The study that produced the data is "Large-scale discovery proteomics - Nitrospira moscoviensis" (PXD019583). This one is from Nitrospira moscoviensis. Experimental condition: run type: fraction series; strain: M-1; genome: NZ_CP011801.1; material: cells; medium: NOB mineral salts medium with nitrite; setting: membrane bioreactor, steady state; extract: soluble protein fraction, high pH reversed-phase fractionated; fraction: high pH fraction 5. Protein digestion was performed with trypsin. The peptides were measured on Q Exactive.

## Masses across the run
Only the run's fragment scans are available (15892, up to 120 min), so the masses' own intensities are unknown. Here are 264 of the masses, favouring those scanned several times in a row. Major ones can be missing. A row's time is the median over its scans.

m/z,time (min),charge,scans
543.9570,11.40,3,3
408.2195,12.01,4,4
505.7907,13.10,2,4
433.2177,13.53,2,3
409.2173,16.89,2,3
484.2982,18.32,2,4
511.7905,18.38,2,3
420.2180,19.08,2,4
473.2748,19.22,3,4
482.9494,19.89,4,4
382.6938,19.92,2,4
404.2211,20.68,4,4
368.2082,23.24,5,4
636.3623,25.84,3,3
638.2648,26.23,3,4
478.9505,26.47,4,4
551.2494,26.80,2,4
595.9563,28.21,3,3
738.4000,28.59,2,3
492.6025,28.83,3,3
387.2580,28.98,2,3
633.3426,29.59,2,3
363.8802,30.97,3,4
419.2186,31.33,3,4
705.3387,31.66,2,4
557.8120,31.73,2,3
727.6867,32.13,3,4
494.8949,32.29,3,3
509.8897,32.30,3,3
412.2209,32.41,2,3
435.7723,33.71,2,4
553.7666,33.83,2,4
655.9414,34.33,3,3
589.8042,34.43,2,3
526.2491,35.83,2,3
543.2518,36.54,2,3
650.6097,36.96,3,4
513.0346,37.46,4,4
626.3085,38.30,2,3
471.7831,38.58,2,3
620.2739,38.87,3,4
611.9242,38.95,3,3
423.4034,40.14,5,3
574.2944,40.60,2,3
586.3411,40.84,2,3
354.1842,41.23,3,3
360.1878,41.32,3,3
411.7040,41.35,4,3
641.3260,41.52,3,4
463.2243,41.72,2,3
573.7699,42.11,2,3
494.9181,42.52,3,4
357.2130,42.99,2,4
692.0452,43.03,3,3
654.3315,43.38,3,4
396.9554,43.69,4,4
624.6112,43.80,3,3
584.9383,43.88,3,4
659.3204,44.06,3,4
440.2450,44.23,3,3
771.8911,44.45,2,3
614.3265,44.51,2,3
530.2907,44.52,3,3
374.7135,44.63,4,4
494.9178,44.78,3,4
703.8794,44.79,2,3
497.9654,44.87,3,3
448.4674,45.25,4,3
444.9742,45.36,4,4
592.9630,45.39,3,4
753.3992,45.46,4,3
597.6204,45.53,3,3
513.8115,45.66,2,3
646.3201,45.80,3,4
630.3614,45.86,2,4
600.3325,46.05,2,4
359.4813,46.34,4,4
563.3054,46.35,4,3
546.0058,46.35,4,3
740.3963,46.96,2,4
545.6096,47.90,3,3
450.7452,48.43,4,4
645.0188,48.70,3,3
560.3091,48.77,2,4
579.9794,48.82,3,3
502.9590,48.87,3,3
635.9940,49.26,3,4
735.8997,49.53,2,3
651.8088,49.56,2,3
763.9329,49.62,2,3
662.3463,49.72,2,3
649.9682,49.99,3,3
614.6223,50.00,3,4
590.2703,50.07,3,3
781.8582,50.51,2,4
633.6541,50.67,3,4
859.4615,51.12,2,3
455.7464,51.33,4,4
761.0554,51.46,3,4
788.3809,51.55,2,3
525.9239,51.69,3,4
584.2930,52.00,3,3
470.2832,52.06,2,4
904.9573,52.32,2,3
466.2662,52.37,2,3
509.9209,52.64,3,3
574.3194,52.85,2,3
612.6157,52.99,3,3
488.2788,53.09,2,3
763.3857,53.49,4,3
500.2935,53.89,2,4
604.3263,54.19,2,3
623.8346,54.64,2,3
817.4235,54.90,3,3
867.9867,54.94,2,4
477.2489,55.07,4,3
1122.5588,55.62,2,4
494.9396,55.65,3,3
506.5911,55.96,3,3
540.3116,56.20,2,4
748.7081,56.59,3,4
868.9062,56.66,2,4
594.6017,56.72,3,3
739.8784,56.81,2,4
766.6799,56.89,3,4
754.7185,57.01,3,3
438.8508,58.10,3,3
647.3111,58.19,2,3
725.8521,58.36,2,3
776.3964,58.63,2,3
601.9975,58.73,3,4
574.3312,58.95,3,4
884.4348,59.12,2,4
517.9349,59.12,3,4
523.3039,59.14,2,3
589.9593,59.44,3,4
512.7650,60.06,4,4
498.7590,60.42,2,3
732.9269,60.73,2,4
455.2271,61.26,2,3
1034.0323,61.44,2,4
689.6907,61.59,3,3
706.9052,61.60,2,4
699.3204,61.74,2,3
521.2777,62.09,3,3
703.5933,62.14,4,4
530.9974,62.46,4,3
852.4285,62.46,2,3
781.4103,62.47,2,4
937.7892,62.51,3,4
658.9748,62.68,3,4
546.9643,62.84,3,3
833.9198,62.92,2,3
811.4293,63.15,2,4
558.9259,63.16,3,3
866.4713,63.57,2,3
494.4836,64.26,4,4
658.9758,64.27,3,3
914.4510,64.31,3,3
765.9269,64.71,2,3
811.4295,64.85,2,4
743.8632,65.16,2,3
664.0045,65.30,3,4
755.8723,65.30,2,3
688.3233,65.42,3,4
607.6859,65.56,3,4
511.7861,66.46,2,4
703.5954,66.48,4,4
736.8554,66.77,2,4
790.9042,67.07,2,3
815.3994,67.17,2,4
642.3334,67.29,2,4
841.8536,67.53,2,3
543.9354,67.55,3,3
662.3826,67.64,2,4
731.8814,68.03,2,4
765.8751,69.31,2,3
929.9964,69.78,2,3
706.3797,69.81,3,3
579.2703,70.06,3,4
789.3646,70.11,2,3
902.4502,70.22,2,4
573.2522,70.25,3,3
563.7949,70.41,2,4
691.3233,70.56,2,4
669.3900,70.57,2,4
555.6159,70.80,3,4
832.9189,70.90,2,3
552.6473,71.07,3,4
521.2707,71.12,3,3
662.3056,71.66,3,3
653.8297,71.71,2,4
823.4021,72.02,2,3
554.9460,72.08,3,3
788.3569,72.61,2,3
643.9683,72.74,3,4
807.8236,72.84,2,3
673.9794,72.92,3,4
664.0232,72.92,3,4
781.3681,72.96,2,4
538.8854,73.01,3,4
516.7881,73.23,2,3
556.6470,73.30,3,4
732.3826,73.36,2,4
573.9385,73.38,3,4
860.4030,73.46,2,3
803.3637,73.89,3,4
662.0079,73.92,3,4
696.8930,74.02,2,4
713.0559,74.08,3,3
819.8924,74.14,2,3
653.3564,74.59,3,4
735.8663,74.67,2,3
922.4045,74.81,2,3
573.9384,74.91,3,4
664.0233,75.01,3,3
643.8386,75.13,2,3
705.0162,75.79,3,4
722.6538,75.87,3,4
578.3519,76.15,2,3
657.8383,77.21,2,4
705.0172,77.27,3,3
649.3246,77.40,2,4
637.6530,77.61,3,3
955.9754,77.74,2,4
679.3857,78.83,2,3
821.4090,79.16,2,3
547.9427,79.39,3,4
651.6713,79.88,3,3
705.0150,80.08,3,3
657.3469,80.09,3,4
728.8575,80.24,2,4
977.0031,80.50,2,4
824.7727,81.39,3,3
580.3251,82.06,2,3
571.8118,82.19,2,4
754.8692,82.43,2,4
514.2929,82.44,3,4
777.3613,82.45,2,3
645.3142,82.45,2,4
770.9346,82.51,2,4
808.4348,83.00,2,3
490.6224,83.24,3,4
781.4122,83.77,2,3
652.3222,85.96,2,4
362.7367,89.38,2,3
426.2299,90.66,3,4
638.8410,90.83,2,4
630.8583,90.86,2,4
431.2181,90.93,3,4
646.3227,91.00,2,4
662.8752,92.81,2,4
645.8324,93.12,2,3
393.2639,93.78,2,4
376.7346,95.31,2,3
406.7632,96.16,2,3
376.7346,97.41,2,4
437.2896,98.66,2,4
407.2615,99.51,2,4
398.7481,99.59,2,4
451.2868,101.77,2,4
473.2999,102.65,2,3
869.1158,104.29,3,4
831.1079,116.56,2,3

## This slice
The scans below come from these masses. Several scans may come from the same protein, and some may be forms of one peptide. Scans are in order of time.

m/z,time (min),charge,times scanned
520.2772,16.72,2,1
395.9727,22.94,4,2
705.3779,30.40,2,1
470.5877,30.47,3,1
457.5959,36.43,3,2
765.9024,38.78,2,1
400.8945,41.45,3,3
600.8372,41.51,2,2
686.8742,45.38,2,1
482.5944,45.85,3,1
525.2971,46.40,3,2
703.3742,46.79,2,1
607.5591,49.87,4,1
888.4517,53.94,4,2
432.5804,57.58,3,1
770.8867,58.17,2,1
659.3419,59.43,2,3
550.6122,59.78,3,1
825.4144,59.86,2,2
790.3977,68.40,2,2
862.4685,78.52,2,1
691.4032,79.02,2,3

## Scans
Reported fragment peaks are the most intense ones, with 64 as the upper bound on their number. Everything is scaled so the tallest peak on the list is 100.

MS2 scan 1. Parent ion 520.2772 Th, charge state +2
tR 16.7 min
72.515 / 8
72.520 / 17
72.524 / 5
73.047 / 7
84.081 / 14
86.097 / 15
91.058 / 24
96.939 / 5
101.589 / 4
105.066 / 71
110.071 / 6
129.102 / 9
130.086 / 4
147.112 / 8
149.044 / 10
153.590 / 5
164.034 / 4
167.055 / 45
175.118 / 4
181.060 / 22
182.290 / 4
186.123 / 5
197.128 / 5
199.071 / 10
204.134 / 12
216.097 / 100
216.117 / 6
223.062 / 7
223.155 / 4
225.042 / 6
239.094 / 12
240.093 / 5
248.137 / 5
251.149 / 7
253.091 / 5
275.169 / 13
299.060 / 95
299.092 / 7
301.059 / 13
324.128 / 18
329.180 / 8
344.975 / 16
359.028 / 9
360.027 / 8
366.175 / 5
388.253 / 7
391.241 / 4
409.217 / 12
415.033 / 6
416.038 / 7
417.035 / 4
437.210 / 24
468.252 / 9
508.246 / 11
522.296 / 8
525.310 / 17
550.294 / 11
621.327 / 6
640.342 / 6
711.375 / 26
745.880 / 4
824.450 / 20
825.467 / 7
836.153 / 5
Assignment: SQIADHLAGK [very strong]
Source protein: Viral histone-like protein (hupB, A0A0K2GIF8)
Fragment ions: y1 at 147.11 | y2 at 204.13 | y3 at 275.17 | y4 at 388.25 | y5 at 525.31 | y6 at 640.34 | y7 at 711.38 | y8 at 824.45 | b2 at 216.10 | b3 at 329.18 | y1-H2O at 129.10 | y1-NH3 at 130.09 | y2-H2O at 186.12 | y9-NH3 2+ at 468.25 | b2-NH3 at 199.07 | internal-ADH at 324.13 | internal-DHL at 366.18 | internal-IADH at 437.21 | immonium K-NH3 at 84.08 | immonium L/I at 86.10 | immonium H at 110.07

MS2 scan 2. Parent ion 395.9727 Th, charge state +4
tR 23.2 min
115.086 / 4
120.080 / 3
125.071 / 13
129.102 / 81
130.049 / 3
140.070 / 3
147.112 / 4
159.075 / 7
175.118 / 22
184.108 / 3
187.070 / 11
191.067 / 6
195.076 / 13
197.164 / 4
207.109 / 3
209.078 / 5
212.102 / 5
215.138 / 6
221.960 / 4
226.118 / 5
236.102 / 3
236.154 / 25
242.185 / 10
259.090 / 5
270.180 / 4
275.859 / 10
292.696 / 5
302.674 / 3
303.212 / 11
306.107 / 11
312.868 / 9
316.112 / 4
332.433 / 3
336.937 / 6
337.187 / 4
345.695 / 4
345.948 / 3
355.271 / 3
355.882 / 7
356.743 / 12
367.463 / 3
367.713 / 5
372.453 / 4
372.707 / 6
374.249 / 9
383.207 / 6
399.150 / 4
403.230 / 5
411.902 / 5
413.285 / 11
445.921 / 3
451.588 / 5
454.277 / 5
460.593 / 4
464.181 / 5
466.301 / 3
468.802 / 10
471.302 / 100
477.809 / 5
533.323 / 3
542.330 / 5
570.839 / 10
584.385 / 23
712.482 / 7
Assignment: NPQTGEEIKIPAKR [very strong]
Source protein: Viral histone-like protein (hupB, A0A0K2GIF8)
Fragment ions: y1 at 175.12 | y2 at 303.21 | y3 at 374.25 | y4 at 471.30 | y4 2+ at 236.15 | y5 at 584.39 | y5 2+ at 292.70 | y6 at 712.48 | y6 2+ at 356.74 | y7 2+ at 413.29 | y7 3+ at 275.86 | y8 2+ at 477.81 | y9 2+ at 542.33 | y10 2+ at 570.84 | y13 4+ at 367.46 | b2 at 212.10 | y4-NH3 at 454.28 | y8-H2O 2+ at 468.80 | y9-H2O 2+ at 533.32 | b2-NH3 at 195.08 | a2 at 184.11 | internal-TG at 159.08 | internal-GE at 187.07 | internal-PQ at 226.12 | internal-IK at 242.19 | internal-EE at 259.09 | internal-GEE at 316.11 | internal-IKI at 355.27 | y13 4+ isotope at 367.71

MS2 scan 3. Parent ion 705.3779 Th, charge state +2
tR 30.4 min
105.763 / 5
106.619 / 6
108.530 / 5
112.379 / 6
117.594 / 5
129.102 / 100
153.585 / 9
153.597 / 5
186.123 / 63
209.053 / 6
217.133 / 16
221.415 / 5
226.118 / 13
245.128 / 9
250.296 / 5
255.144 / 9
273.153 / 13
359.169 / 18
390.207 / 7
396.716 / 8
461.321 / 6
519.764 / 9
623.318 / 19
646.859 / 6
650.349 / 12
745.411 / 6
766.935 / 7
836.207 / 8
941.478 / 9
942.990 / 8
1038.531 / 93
Assignment: VSGKPQYFISQR [strong]
Source protein: Pup--protein ligase (pafA, A0A0K2GG80)
Fragment ions: y3 at 390.21 | y7 at 941.48 | y8 at 1038.53 | y8 2+ at 519.76 | b3-H2O at 226.12 | internal-SGK-H2O at 255.14 | internal-SGK at 273.15

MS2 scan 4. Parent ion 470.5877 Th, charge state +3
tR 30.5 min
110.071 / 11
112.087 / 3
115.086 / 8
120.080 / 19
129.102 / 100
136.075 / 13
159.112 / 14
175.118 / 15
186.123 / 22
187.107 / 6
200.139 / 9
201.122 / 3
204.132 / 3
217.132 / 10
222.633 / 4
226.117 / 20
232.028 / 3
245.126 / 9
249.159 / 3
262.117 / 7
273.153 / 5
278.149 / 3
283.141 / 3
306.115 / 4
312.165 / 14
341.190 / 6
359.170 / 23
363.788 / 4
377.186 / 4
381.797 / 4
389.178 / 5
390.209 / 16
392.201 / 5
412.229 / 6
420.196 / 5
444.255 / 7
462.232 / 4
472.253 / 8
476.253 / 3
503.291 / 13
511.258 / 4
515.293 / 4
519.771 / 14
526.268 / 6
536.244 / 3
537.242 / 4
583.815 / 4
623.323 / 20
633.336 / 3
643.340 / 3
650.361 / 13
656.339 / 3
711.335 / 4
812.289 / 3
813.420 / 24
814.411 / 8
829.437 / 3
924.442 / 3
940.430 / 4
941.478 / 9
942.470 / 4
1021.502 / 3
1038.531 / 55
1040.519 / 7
The same neutral mass as scan 3, in a different charge state and at about the same time. The peaks in common include scan 3's y3, y7, y8 and y8 2+.
Assignment: VSGKPQYFISQR [very strong]
Source protein: Pup--protein ligase (pafA, A0A0K2GG80)
Fragment ions: y1 at 175.12 | y3 at 390.21 | y4 at 503.29 | y5 at 650.36 | y6 at 813.42 | y7 at 941.48 | y8 at 1038.53 | y8 2+ at 519.77 | y9 2+ at 583.82 | b2 at 187.11 | y5-NH3 at 633.34 | y8-NH3 at 1021.50 | y8-NH3 2+ at 511.26 | b3-H2O at 226.12 | a2 at 159.11 | internal-SGK at 273.15 | internal-PQY at 389.18 | internal-PQYF at 536.24 | immonium R-NH3 at 112.09 | immonium F at 120.08 | immonium Y at 136.08

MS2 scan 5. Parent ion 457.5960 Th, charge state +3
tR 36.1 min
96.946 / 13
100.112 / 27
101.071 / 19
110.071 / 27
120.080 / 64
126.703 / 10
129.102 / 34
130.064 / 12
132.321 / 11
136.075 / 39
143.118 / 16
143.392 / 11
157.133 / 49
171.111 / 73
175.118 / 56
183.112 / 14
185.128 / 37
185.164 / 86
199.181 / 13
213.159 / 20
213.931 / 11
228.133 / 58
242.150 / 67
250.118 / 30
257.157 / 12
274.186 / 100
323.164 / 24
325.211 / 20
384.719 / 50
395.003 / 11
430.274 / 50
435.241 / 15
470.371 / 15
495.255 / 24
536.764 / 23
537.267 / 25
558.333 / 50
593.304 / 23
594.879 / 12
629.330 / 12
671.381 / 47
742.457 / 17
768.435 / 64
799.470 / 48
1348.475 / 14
Assignment: VLLNYPPGKDVR [strong]
Source protein: Valine--tRNA ligase (valS, A0A0K2GDE5)
Fragment ions: y1 at 175.12 | y2 at 274.19 | y6 at 671.38 | y7 at 768.44 | y7 2+ at 384.72 | b2 at 213.16 | y2-NH3 at 257.16 | a2 at 185.16 | internal-PPGKD at 495.26 | immonium Y at 136.08

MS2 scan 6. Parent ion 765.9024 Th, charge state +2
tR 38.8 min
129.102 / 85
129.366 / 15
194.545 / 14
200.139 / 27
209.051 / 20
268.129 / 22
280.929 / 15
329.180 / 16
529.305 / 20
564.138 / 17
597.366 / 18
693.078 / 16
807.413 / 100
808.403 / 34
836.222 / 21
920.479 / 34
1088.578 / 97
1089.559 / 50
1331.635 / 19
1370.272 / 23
Assignment: AKENPAIGGIGSNFR [strong]
Source protein: Multidrug efflux system protein (NITMOv2_0025, A0A0K2G6J6)
Fragment ions: y8 at 807.41 | y9 at 920.48 | y11 at 1088.58 | b2 at 200.14 | b3 at 329.18

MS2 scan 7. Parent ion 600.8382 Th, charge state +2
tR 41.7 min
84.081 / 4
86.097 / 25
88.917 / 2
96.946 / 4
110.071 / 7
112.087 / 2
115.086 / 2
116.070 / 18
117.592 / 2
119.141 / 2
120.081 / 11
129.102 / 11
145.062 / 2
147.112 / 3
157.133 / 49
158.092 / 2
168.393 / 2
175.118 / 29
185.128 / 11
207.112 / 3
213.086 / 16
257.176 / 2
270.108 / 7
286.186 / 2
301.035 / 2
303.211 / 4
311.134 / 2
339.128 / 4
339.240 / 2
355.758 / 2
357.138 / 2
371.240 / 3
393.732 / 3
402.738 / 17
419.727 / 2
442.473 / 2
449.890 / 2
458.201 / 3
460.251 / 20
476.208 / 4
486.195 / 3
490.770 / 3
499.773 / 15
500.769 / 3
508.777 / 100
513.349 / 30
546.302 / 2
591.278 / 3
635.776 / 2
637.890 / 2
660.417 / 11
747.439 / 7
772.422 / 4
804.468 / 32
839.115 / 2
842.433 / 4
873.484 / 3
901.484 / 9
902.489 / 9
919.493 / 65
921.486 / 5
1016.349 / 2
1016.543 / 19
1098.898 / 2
Assignment: ALPDGSMIRLK [very strong]
Source protein: Multidrug efflux system protein (NITMOv2_0025, A0A0K2G6J6)
Fragment ions: y1 at 147.11 | y5 at 660.42 | y7 at 804.47 | y7 2+ at 402.74 | y8 at 919.49 | y8 2+ at 460.25 | y9 at 1016.54 | y9 2+ at 508.78 | b2 at 185.13 | y1-H2O at 129.10 | y7-H2O 2+ at 393.73 | y8-H2O at 901.48 | y9-H2O 2+ at 499.77 | a2 at 157.13 | internal-PD at 213.09 | internal-PDG at 270.11 | internal-PDGS at 357.14 | immonium K-NH3 at 84.08 | immonium L/I at 86.10 | immonium R-NH3 at 112.09 | y8-H2O isotope at 902.49

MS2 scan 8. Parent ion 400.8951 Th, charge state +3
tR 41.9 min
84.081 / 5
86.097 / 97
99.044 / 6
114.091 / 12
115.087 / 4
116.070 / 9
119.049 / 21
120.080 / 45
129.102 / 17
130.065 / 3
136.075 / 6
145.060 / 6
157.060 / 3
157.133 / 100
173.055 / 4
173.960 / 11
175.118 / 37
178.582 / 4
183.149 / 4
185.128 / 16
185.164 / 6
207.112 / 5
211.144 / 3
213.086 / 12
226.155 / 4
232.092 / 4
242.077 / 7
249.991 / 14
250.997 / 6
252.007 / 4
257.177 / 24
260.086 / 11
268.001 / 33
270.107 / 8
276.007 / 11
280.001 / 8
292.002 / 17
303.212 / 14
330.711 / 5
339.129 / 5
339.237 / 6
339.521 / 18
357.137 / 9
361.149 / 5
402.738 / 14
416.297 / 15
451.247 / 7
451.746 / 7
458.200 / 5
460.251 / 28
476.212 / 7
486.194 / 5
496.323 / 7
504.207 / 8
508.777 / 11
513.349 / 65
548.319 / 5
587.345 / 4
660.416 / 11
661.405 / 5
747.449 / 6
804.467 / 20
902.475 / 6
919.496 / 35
The same neutral mass as scan 7, in a different charge state and at about the same time. Recurring here: scan 7's b2, y5, y7, y7 2+, y8, y8 2+ and y9 2+.
Assignment: ALPDGSMIRLK [very strong]
Source protein: Multidrug efflux system protein (NITMOv2_0025, A0A0K2G6J6)
Fragment ions: y3 at 416.30 | y5 at 660.42 | y5 2+ at 330.71 | y6 at 747.45 | y7 at 804.47 | y7 2+ at 402.74 | y8 at 919.50 | y8 2+ at 460.25 | y9 2+ at 508.78 | y9 3+ at 339.52 | b2 at 185.13 | y1-H2O at 129.10 | y8-NH3 at 902.48 | y8-H2O 2+ at 451.25 | a2 at 157.13 | internal-GS at 145.06 | internal-DG at 173.06 | internal-LP-CO at 183.15 | internal-LP at 211.14 | internal-PD at 213.09 | internal-DGS-H2O at 242.08 | internal-DGS at 260.09 | internal-PDG at 270.11 | internal-PDGS at 357.14 | immonium K-NH3 at 84.08 | immonium L/I at 86.10 | y8-H2O 2+ isotope at 451.75

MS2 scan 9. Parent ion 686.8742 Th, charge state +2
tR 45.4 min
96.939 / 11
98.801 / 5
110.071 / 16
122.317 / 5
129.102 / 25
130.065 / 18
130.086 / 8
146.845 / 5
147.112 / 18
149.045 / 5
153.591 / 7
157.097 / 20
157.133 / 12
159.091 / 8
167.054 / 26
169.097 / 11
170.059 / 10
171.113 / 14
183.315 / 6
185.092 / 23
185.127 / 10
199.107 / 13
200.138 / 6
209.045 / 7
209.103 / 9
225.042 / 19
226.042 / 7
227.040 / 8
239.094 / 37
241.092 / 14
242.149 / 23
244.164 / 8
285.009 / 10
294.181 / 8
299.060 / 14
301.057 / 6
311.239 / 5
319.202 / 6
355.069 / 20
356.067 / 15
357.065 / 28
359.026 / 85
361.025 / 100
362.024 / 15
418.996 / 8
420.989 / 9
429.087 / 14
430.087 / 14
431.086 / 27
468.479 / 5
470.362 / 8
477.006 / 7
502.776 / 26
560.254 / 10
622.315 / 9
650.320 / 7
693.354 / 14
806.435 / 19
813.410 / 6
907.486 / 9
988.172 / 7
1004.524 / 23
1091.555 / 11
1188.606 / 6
Assignment: IAPSPTLAMTATAK [strong]
Source protein: Aminotransferase (aspC, A0A0K2GBZ8)
Fragment ions: y1 at 147.11 | y3 at 319.20 | y6 at 622.32 | y7 at 693.35 | y8 at 806.44 | y9 at 907.49 | y10 at 1004.52 | y10 2+ at 502.78 | y11 at 1091.56 | y12 at 1188.61 | b2 at 185.13 | y1-H2O at 129.10 | y1-NH3 at 130.09 | y2-H2O at 200.14 | a2 at 157.13

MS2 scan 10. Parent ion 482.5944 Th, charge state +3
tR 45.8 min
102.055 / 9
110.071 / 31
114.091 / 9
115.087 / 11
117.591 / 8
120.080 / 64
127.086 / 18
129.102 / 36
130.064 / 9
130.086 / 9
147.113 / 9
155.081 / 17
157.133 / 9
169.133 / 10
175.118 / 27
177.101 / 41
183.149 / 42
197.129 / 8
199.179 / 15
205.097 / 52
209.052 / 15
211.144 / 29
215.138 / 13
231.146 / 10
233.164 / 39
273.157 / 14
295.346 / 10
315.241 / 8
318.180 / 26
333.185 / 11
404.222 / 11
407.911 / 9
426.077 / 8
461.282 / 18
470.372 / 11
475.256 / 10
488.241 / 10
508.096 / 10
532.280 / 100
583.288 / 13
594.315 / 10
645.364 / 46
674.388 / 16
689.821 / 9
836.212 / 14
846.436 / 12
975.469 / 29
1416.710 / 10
Assignment: LFPLEGDGGVTGRK [strong]
Source protein: Uncharacterized protein (NITMOv2_1058, A0A0K2G9F8)
Fragment ions: y1 at 147.11 | y4 at 461.28 | y4 2+ at 231.15 | y7 at 674.39 | y9 at 846.44 | y10 at 975.47 | y10 2+ at 488.24 | y1-H2O at 129.10 | y1-NH3 at 130.09 | a2 at 233.16 | immonium E at 102.06 | immonium F at 120.08

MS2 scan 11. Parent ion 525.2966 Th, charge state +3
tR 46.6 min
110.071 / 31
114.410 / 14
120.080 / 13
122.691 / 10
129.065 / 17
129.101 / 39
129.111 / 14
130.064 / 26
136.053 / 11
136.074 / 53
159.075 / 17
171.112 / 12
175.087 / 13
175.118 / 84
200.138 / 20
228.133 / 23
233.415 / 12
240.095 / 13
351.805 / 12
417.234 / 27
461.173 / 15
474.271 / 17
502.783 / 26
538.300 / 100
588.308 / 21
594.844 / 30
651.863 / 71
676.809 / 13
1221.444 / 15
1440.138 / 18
Assignment: TGLNIAGPPPRPLDR [very strong]
Source protein: Putative quinol-cytochrome c reductase, iron sulfur subunit (NITMOv2_1279, A0A0K2GAT1)
Fragment ions: y1 at 175.12 | y8 2+ at 474.27 | y9 2+ at 502.78 | y10 2+ at 538.30 | y11 2+ at 594.84 | y12 2+ at 651.86 | b2 at 159.08 | y7-NH3 2+ at 417.23 | internal-AG at 129.07 | internal-GL at 171.11 | internal-LN-CO at 200.14 | internal-LN at 228.13

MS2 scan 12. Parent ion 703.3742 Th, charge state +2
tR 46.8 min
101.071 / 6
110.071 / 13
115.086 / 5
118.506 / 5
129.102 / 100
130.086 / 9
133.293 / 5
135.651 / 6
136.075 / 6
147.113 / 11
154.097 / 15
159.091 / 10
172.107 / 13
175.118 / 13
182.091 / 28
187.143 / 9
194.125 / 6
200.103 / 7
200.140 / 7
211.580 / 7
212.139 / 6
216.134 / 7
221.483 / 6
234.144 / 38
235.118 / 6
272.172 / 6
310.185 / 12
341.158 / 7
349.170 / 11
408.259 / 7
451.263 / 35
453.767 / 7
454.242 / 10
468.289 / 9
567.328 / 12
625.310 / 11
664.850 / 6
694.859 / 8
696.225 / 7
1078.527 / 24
Assignment: QAKPGWLLYDSK [strong]
Source protein: ATP-binding protein (NITMOv2_0506, A0A0K2G8N2)
Fragment ions: y1 at 147.11 | y2 at 234.14 | y3 at 349.17 | b2 at 200.10 | y1-H2O at 129.10 | y1-NH3 at 130.09 | y2-H2O at 216.13 | b2-H2O at 182.09 | b3-H2O at 310.19 | a1 at 101.07 | a2 at 172.11 | parent-NH3 2+ at 694.86 | internal-PGW at 341.16 | internal-PGWL at 454.24 | internal-PGWLL at 567.33 | immonium Y at 136.08 | immonium W at 159.09

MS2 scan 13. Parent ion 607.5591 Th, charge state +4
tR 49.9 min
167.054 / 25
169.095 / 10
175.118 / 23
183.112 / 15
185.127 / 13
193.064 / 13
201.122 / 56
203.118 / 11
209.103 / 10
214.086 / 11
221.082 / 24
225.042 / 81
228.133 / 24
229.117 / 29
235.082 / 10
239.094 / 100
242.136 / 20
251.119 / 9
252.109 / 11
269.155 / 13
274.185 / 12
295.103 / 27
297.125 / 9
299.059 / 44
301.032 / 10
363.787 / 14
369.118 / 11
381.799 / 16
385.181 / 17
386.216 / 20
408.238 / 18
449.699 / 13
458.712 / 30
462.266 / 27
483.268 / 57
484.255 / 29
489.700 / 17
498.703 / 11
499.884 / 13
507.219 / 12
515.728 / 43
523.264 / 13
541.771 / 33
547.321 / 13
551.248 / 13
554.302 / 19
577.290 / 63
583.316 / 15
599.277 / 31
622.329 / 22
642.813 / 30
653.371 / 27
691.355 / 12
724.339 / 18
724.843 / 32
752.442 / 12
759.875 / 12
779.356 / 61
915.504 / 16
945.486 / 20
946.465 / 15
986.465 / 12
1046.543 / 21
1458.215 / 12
Assignment: VEPGRPDVPPEHAMYVVAPGPGR [strong]
Source protein: Uncharacterized protein (NITMOv2_1058, A0A0K2G9F8)
Fragment ions: y1 at 175.12 | y4 at 386.22 | y5 at 483.27 | y5 2+ at 242.14 | y6 at 554.30 | y7 at 653.37 | y8 at 752.44 | y9 at 915.50 | y10 at 1046.54 | b2 at 229.12 | b13 2+ at 691.36 | a2 at 201.12 | internal-PGRP at 408.24 | internal-PGRPD at 523.26 | internal-PGRPDV at 622.33

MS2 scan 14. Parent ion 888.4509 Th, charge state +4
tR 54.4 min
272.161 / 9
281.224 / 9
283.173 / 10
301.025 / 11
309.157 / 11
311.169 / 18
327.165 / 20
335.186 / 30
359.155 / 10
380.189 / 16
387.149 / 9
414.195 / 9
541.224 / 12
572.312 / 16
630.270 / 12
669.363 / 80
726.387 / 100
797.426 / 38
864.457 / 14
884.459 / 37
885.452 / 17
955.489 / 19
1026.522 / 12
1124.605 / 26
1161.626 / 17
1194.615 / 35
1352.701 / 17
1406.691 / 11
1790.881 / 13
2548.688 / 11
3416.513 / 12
Assignment: AATDAEAPAQRPVQSPLSPQTPAAPAAASAGPPAASAR selected as M+1 [moderate]; else AATDAEAPAQRPVQSPLSPQ(+0.98)TPAAPAAASAGPPAASAR [very weak]
Deamidation and a 13C precursor both add about 1 Da.
Source protein: Uncharacterized protein (NITMOv2_1058, A0A0K2G9F8)
Fragment ions under the best match: y6 at 572.31 | y7 at 669.36 | y7 2+ at 335.19 | y8 at 726.39 | y9 at 797.43 | y10 at 884.46 | y11 at 955.49 | y12 at 1026.52 | y14 at 1194.62 | b4 at 359.16 | b7 at 630.27 | b14 at 1406.69 | b18 at 1790.88 | b6-H2O at 541.22 | internal-AAPA at 311.17 | internal-PQT at 327.17 | internal-DAEA at 387.15 | internal-SPQT at 414.20

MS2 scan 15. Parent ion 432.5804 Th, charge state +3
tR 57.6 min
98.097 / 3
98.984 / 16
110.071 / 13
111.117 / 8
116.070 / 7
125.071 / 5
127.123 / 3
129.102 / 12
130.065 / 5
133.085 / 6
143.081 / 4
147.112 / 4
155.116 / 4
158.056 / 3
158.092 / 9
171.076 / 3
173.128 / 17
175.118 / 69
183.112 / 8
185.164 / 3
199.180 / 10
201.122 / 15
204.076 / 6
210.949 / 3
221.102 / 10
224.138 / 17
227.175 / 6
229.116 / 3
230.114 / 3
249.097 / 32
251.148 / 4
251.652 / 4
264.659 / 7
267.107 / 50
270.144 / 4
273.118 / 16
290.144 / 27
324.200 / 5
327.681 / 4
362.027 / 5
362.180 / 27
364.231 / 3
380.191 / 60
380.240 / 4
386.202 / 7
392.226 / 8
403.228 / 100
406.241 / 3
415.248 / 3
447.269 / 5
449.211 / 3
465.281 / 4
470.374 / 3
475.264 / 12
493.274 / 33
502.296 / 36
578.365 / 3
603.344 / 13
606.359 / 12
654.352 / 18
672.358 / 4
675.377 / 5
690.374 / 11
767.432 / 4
Assignment: EHILLSTVLDR [very strong]
Source protein: ATP-binding protein (NITMOv2_0506, A0A0K2G8N2)
Fragment ions: y1 at 175.12 | y2 at 290.14 | y3 at 403.23 | y4 at 502.30 | y4 2+ at 251.65 | y5 at 603.34 | y6 at 690.37 | b2 at 267.11 | b3 at 380.19 | b4 at 493.27 | b5 at 606.36 | y1-NH3 at 158.09 | y2-NH3 at 273.12 | y3-NH3 at 386.20 | y6-H2O at 672.36 | b2-H2O at 249.10 | b3-H2O at 362.18 | b4-H2O at 475.26 | b6-H2O at 675.38 | a4 at 465.28 | a5 at 578.37 | internal-LS-CO at 173.13 | internal-LS-H2O at 183.11 | internal-IL-CO at 199.18 | internal-LS at 201.12 | internal-IL at 227.18 | internal-LD at 229.12 | internal-HI at 251.15 | internal-HIL at 364.23 | immonium H at 110.07

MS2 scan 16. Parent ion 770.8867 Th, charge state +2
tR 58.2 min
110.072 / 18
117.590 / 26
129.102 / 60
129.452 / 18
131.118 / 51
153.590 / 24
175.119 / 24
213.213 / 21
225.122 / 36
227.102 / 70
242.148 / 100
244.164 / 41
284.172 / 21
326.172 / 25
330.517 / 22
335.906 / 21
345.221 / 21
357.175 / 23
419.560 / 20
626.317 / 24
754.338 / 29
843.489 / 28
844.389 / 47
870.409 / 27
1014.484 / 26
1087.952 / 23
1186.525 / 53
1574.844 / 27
Assignment: IQLGDAVSMDLGGHK [strong]
Source protein: Putative quinol-cytochrome c reductase, iron sulfur subunit (NITMOv2_1279, A0A0K2GAT1)
Fragment ions: y2 at 284.17 | y6 at 626.32 | y8 at 844.39 | y10 at 1014.48 | y12 at 1186.53 | b2 at 242.15 | y1-H2O at 129.10 | b2-NH3 at 225.12 | internal-LGDA at 357.18 | immonium H at 110.07

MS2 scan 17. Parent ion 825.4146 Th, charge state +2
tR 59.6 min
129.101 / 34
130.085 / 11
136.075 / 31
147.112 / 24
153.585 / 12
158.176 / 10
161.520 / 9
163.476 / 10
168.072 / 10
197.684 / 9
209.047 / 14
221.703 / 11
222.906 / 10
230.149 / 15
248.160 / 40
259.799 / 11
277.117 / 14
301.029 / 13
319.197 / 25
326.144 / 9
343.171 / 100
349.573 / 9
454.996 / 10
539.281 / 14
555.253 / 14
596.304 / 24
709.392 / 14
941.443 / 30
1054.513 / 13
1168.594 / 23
Assignment: RADPDSWIIGGYATK [very strong]
Source protein: Uncharacterized protein (NITMOv2_1415, A0A0K2GB78)
Fragment ions: y1 at 147.11 | y2 at 248.16 | y3 at 319.20 | y5 at 539.28 | y6 at 596.30 | y7 at 709.39 | b3 at 343.17 | b5 at 555.25 | b8 at 941.44 | b9 at 1054.51 | b11 at 1168.59 | y1-H2O at 129.10 | y1-NH3 at 130.09 | y2-H2O at 230.15 | b3-NH3 at 326.14 | immonium Y at 136.08

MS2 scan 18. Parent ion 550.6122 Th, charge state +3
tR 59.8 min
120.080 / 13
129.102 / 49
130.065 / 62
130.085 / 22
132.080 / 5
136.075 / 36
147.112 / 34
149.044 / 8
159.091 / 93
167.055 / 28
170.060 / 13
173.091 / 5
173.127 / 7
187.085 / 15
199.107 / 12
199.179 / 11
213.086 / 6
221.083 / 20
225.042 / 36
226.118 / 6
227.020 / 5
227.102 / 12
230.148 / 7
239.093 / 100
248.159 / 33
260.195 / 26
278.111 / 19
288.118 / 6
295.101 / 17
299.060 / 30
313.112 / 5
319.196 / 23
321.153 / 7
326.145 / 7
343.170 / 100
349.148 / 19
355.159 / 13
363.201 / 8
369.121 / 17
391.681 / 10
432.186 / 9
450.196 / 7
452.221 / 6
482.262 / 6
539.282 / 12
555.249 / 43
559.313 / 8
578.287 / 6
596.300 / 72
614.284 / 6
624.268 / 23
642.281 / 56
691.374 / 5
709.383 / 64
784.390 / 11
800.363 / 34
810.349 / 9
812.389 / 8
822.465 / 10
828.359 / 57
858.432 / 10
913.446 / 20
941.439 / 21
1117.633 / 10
Same neutral mass as scan 17, in a different charge state and at about the same time. Shared peaks include that scan's b5, b8, y1, y2, y3, y5, y6 and y7.
Assignment: RADPDSWIIGGYATK [very strong]
Source protein: Uncharacterized protein (NITMOv2_1415, A0A0K2GB78)
Fragment ions: y1 at 147.11 | y2 at 248.16 | y3 at 319.20 | y4 at 482.26 | y5 at 539.28 | y6 at 596.30 | y7 at 709.38 | y8 at 822.47 | b3 at 343.17 | b5 at 555.25 | b6 at 642.28 | b7 at 828.36 | b8 at 941.44 | y1-H2O at 129.10 | y1-NH3 at 130.09 | y2-H2O at 230.15 | y6-H2O at 578.29 | y7-H2O at 691.37 | b3-NH3 at 326.15 | b6-H2O at 624.27 | b7-H2O at 810.35 | a6 at 614.28 | a7 at 800.36 | a8 at 913.45 | internal-AT at 173.09 | internal-DP at 213.09 | internal-GGY at 278.11 | internal-GGYA at 349.15 | immonium Y at 136.08 | immonium W at 159.09

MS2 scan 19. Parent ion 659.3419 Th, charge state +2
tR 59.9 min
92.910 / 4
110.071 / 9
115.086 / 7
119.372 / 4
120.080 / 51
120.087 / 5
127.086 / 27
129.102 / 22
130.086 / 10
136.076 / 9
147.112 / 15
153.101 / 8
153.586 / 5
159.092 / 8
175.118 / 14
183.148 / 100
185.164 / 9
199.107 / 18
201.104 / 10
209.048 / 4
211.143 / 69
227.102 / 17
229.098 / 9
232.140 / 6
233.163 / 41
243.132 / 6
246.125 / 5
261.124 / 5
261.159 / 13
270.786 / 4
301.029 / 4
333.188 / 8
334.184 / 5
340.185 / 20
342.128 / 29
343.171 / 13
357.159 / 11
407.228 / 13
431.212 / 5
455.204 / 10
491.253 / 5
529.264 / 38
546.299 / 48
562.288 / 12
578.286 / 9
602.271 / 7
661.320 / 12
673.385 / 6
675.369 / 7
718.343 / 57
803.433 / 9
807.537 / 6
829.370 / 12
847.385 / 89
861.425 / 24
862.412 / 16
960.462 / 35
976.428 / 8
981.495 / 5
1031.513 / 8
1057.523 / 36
Compared with scan 10, this peptide measures about 128.09 Da lighter. Moved by the same mass: scan 10's y4 to 333.19 (y3 here), y7 to 546.30 (y6 here), y9 to 718.34 (y8 here), y10 to 847.39 (y9 here).
Assignment: LFPLEGDGGVTGR [very strong]
Source protein: Uncharacterized protein (NITMOv2_1058, A0A0K2G9F8)
Fragment ions: y1 at 175.12 | y2 at 232.14 | y3 at 333.19 | y6 at 546.30 | y7 at 661.32 | y8 at 718.34 | y9 at 847.39 | y10 at 960.46 | y11 at 1057.52 | y11 2+ at 529.26 | b2 at 261.16 | y9-H2O at 829.37 | a2 at 233.16 | internal-PL-CO at 183.15 | internal-PL at 211.14 | internal-LE at 243.13 | internal-PLE at 340.19 | immonium F at 120.08

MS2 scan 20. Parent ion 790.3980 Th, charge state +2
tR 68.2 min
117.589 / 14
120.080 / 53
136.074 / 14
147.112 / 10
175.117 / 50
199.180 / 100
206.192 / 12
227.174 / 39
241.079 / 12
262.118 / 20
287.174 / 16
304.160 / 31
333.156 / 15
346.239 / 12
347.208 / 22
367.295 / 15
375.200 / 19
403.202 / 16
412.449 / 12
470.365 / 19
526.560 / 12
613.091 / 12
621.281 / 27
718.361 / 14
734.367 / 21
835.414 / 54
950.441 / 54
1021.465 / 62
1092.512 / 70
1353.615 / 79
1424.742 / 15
Assignment: LLGGFAADTLTSEER [very strong]
Source protein: Uncharacterized protein (NITMOv2_1058, A0A0K2G9F8)
Fragment ions: y1 at 175.12 | y2 at 304.16 | y5 at 621.28 | y6 at 734.37 | y7 at 835.41 | y8 at 950.44 | y9 at 1021.47 | y10 at 1092.51 | y13 at 1353.62 | b2 at 227.17 | a2 at 199.18 | internal-GGF at 262.12 | internal-GGFA at 333.16 | internal-LGGF at 375.20 | immonium F at 120.08

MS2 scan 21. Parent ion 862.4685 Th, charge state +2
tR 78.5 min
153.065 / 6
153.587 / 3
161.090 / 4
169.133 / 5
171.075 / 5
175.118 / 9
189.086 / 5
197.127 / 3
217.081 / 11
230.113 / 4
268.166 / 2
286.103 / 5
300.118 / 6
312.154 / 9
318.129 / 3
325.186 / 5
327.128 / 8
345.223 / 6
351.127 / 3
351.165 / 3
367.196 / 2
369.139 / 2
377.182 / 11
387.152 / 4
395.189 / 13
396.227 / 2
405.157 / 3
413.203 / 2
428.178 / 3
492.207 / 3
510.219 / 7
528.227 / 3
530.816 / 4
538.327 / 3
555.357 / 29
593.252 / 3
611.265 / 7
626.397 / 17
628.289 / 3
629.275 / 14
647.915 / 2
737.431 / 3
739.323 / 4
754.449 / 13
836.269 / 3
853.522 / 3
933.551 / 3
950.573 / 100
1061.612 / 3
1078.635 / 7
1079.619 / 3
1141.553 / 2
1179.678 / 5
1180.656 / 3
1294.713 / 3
Assignment: QLSTDTQPVQAPLGLR [very strong]
Source protein: Uncharacterized protein (NITMOv2_1058, A0A0K2G9F8)
Fragment ions: y1 at 175.12 | y3 at 345.22 | y5 at 555.36 | y6 at 626.40 | y7 at 754.45 | y8 at 853.52 | y9 at 950.57 | y10 at 1078.64 | y11 at 1179.68 | y12 at 1294.71 | y5-NH3 at 538.33 | y7-NH3 at 737.43 | y9-NH3 at 933.55 | y10-NH3 at 1061.61 | b3-NH3 at 312.15 | b4-NH3 at 413.20 | b5-NH3 at 528.23 | b6-H2O at 628.29 | b6-NH3 at 629.28 | internal-ST-CO at 161.09 | internal-PV-CO at 169.13 | internal-ST-H2O at 171.08 | internal-ST at 189.09 | internal-PV at 197.13 | internal-TD at 217.08 | internal-TQ at 230.11 | internal-PLG at 268.17 | internal-TDT-H2O at 300.12 | internal-TDT at 318.13 | internal-QPV at 325.19 | internal-STDT at 405.16

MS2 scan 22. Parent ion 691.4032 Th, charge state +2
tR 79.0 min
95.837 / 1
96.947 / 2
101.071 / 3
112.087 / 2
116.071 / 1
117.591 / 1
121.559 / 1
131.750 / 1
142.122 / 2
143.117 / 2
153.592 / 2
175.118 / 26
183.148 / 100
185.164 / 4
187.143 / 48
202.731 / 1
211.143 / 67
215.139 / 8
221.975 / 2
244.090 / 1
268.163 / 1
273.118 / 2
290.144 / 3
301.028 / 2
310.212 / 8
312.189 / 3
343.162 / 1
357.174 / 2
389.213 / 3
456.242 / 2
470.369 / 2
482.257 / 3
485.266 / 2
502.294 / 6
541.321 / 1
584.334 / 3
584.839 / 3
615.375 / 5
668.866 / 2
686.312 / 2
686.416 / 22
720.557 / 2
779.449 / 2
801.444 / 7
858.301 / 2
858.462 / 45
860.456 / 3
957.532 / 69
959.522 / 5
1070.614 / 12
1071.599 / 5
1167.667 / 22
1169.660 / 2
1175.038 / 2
Assignment: TIPIVGDAILVDR [very strong]
Source protein: Valine--tRNA ligase (valS, A0A0K2GDE5)
Fragment ions: y1 at 175.12 | y2 at 290.14 | y3 at 389.21 | y4 at 502.29 | y5 at 615.38 | y6 at 686.42 | y7 at 801.44 | y8 at 858.46 | y9 at 957.53 | y10 at 1070.61 | y11 at 1167.67 | y11 2+ at 584.33 | b2 at 215.14 | b3 at 312.19 | y2-NH3 at 273.12 | y4-NH3 at 485.27 | a2 at 187.14 | internal-IP-CO at 183.15 | internal-IP at 211.14 | internal-GDA at 244.09 | internal-PIV at 310.21 | internal-GDAI at 357.17 | internal-PIVGD at 482.26 | immonium R-NH3 at 112.09 | y11 2+ isotope at 584.84

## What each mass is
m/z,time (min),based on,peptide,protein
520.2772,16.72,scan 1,SQIADHLAGK,hupB
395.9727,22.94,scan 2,NPQTGEEIKIPAKR,hupB
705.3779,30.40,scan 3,VSGKPQYFISQR,pafA
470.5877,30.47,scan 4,VSGKPQYFISQR,pafA
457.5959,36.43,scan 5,VLLNYPPGKDVR,valS
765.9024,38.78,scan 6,AKENPAIGGIGSNFR,Multidrug efflux system protein (A0A0K2G6J6)
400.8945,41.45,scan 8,ALPDGSMIRLK,Multidrug efflux system protein (A0A0K2G6J6)
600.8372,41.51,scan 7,ALPDGSMIRLK,Multidrug efflux system protein (A0A0K2G6J6)
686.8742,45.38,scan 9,IAPSPTLAMTATAK,aspC
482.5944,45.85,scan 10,LFPLEGDGGVTGRK,Uncharacterized protein (A0A0K2G9F8)
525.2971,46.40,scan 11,TGLNIAGPPPRPLDR,"Putative quinol-cytochrome c reductase, iron sulfur subunit (A0A0K2GAT1)"
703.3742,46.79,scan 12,QAKPGWLLYDSK,ATP-binding protein (A0A0K2G8N2)
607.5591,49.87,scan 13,VEPGRPDVPPEHAMYVVAPGPGR,Uncharacterized protein (A0A0K2G9F8)
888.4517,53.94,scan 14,AATDAEAPAQRPVQSPLSPQTPAAPAAASAGPPAASAR selected as M+1 (uncertain),Uncharacterized protein (A0A0K2G9F8)
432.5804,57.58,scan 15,EHILLSTVLDR,ATP-binding protein (A0A0K2G8N2)
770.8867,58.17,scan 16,IQLGDAVSMDLGGHK,"Putative quinol-cytochrome c reductase, iron sulfur subunit (A0A0K2GAT1)"
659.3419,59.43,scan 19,LFPLEGDGGVTGR,Uncharacterized protein (A0A0K2G9F8)
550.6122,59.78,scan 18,RADPDSWIIGGYATK,Uncharacterized protein (A0A0K2GB78)
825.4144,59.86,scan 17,RADPDSWIIGGYATK,Uncharacterized protein (A0A0K2GB78)
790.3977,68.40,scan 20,LLGGFAADTLTSEER,Uncharacterized protein (A0A0K2G9F8)
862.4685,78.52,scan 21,QLSTDTQPVQAPLGLR,Uncharacterized protein (A0A0K2G9F8)
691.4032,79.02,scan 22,TIPIVGDAILVDR,valS

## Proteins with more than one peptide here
- Scans 1 and 2: 2 peptides of Viral histone-like protein (hupB, A0A0K2GIF8). These scans cover residues 8-17 and 64-77 of its 96 residues.
- Scans 5 and 22: 2 peptides of Valine--tRNA ligase (valS, A0A0K2GDE5). These scans cover residues 257-269 and 771-782 of its 913 residues.
- Scans 6, 7 and 8: 2 peptides of Multidrug efflux system protein (NITMOv2_0025, A0A0K2G6J6). These scans cover residues 255-265 and 703-717 of its 1084 residues.
- Scans 10, 13, 14, 19, 20 and 21: 6 peptides of Uncharacterized protein (NITMOv2_1058, A0A0K2G9F8). These scans cover residues 9-23, 218-255, 312-327, 381-394 and 443-465 of its 479 residues.
- Scans 11 and 16: 2 peptides of Putative quinol-cytochrome c reductase, iron sulfur subunit (NITMOv2_1279, A0A0K2GAT1). These scans cover residues 58-72 and 117-131 of its 148 residues.
- Scans 12 and 15: 2 peptides of ATP-binding protein (NITMOv2_0506, A0A0K2G8N2). These scans cover residues 38-49 and 216-226 of its 832 residues.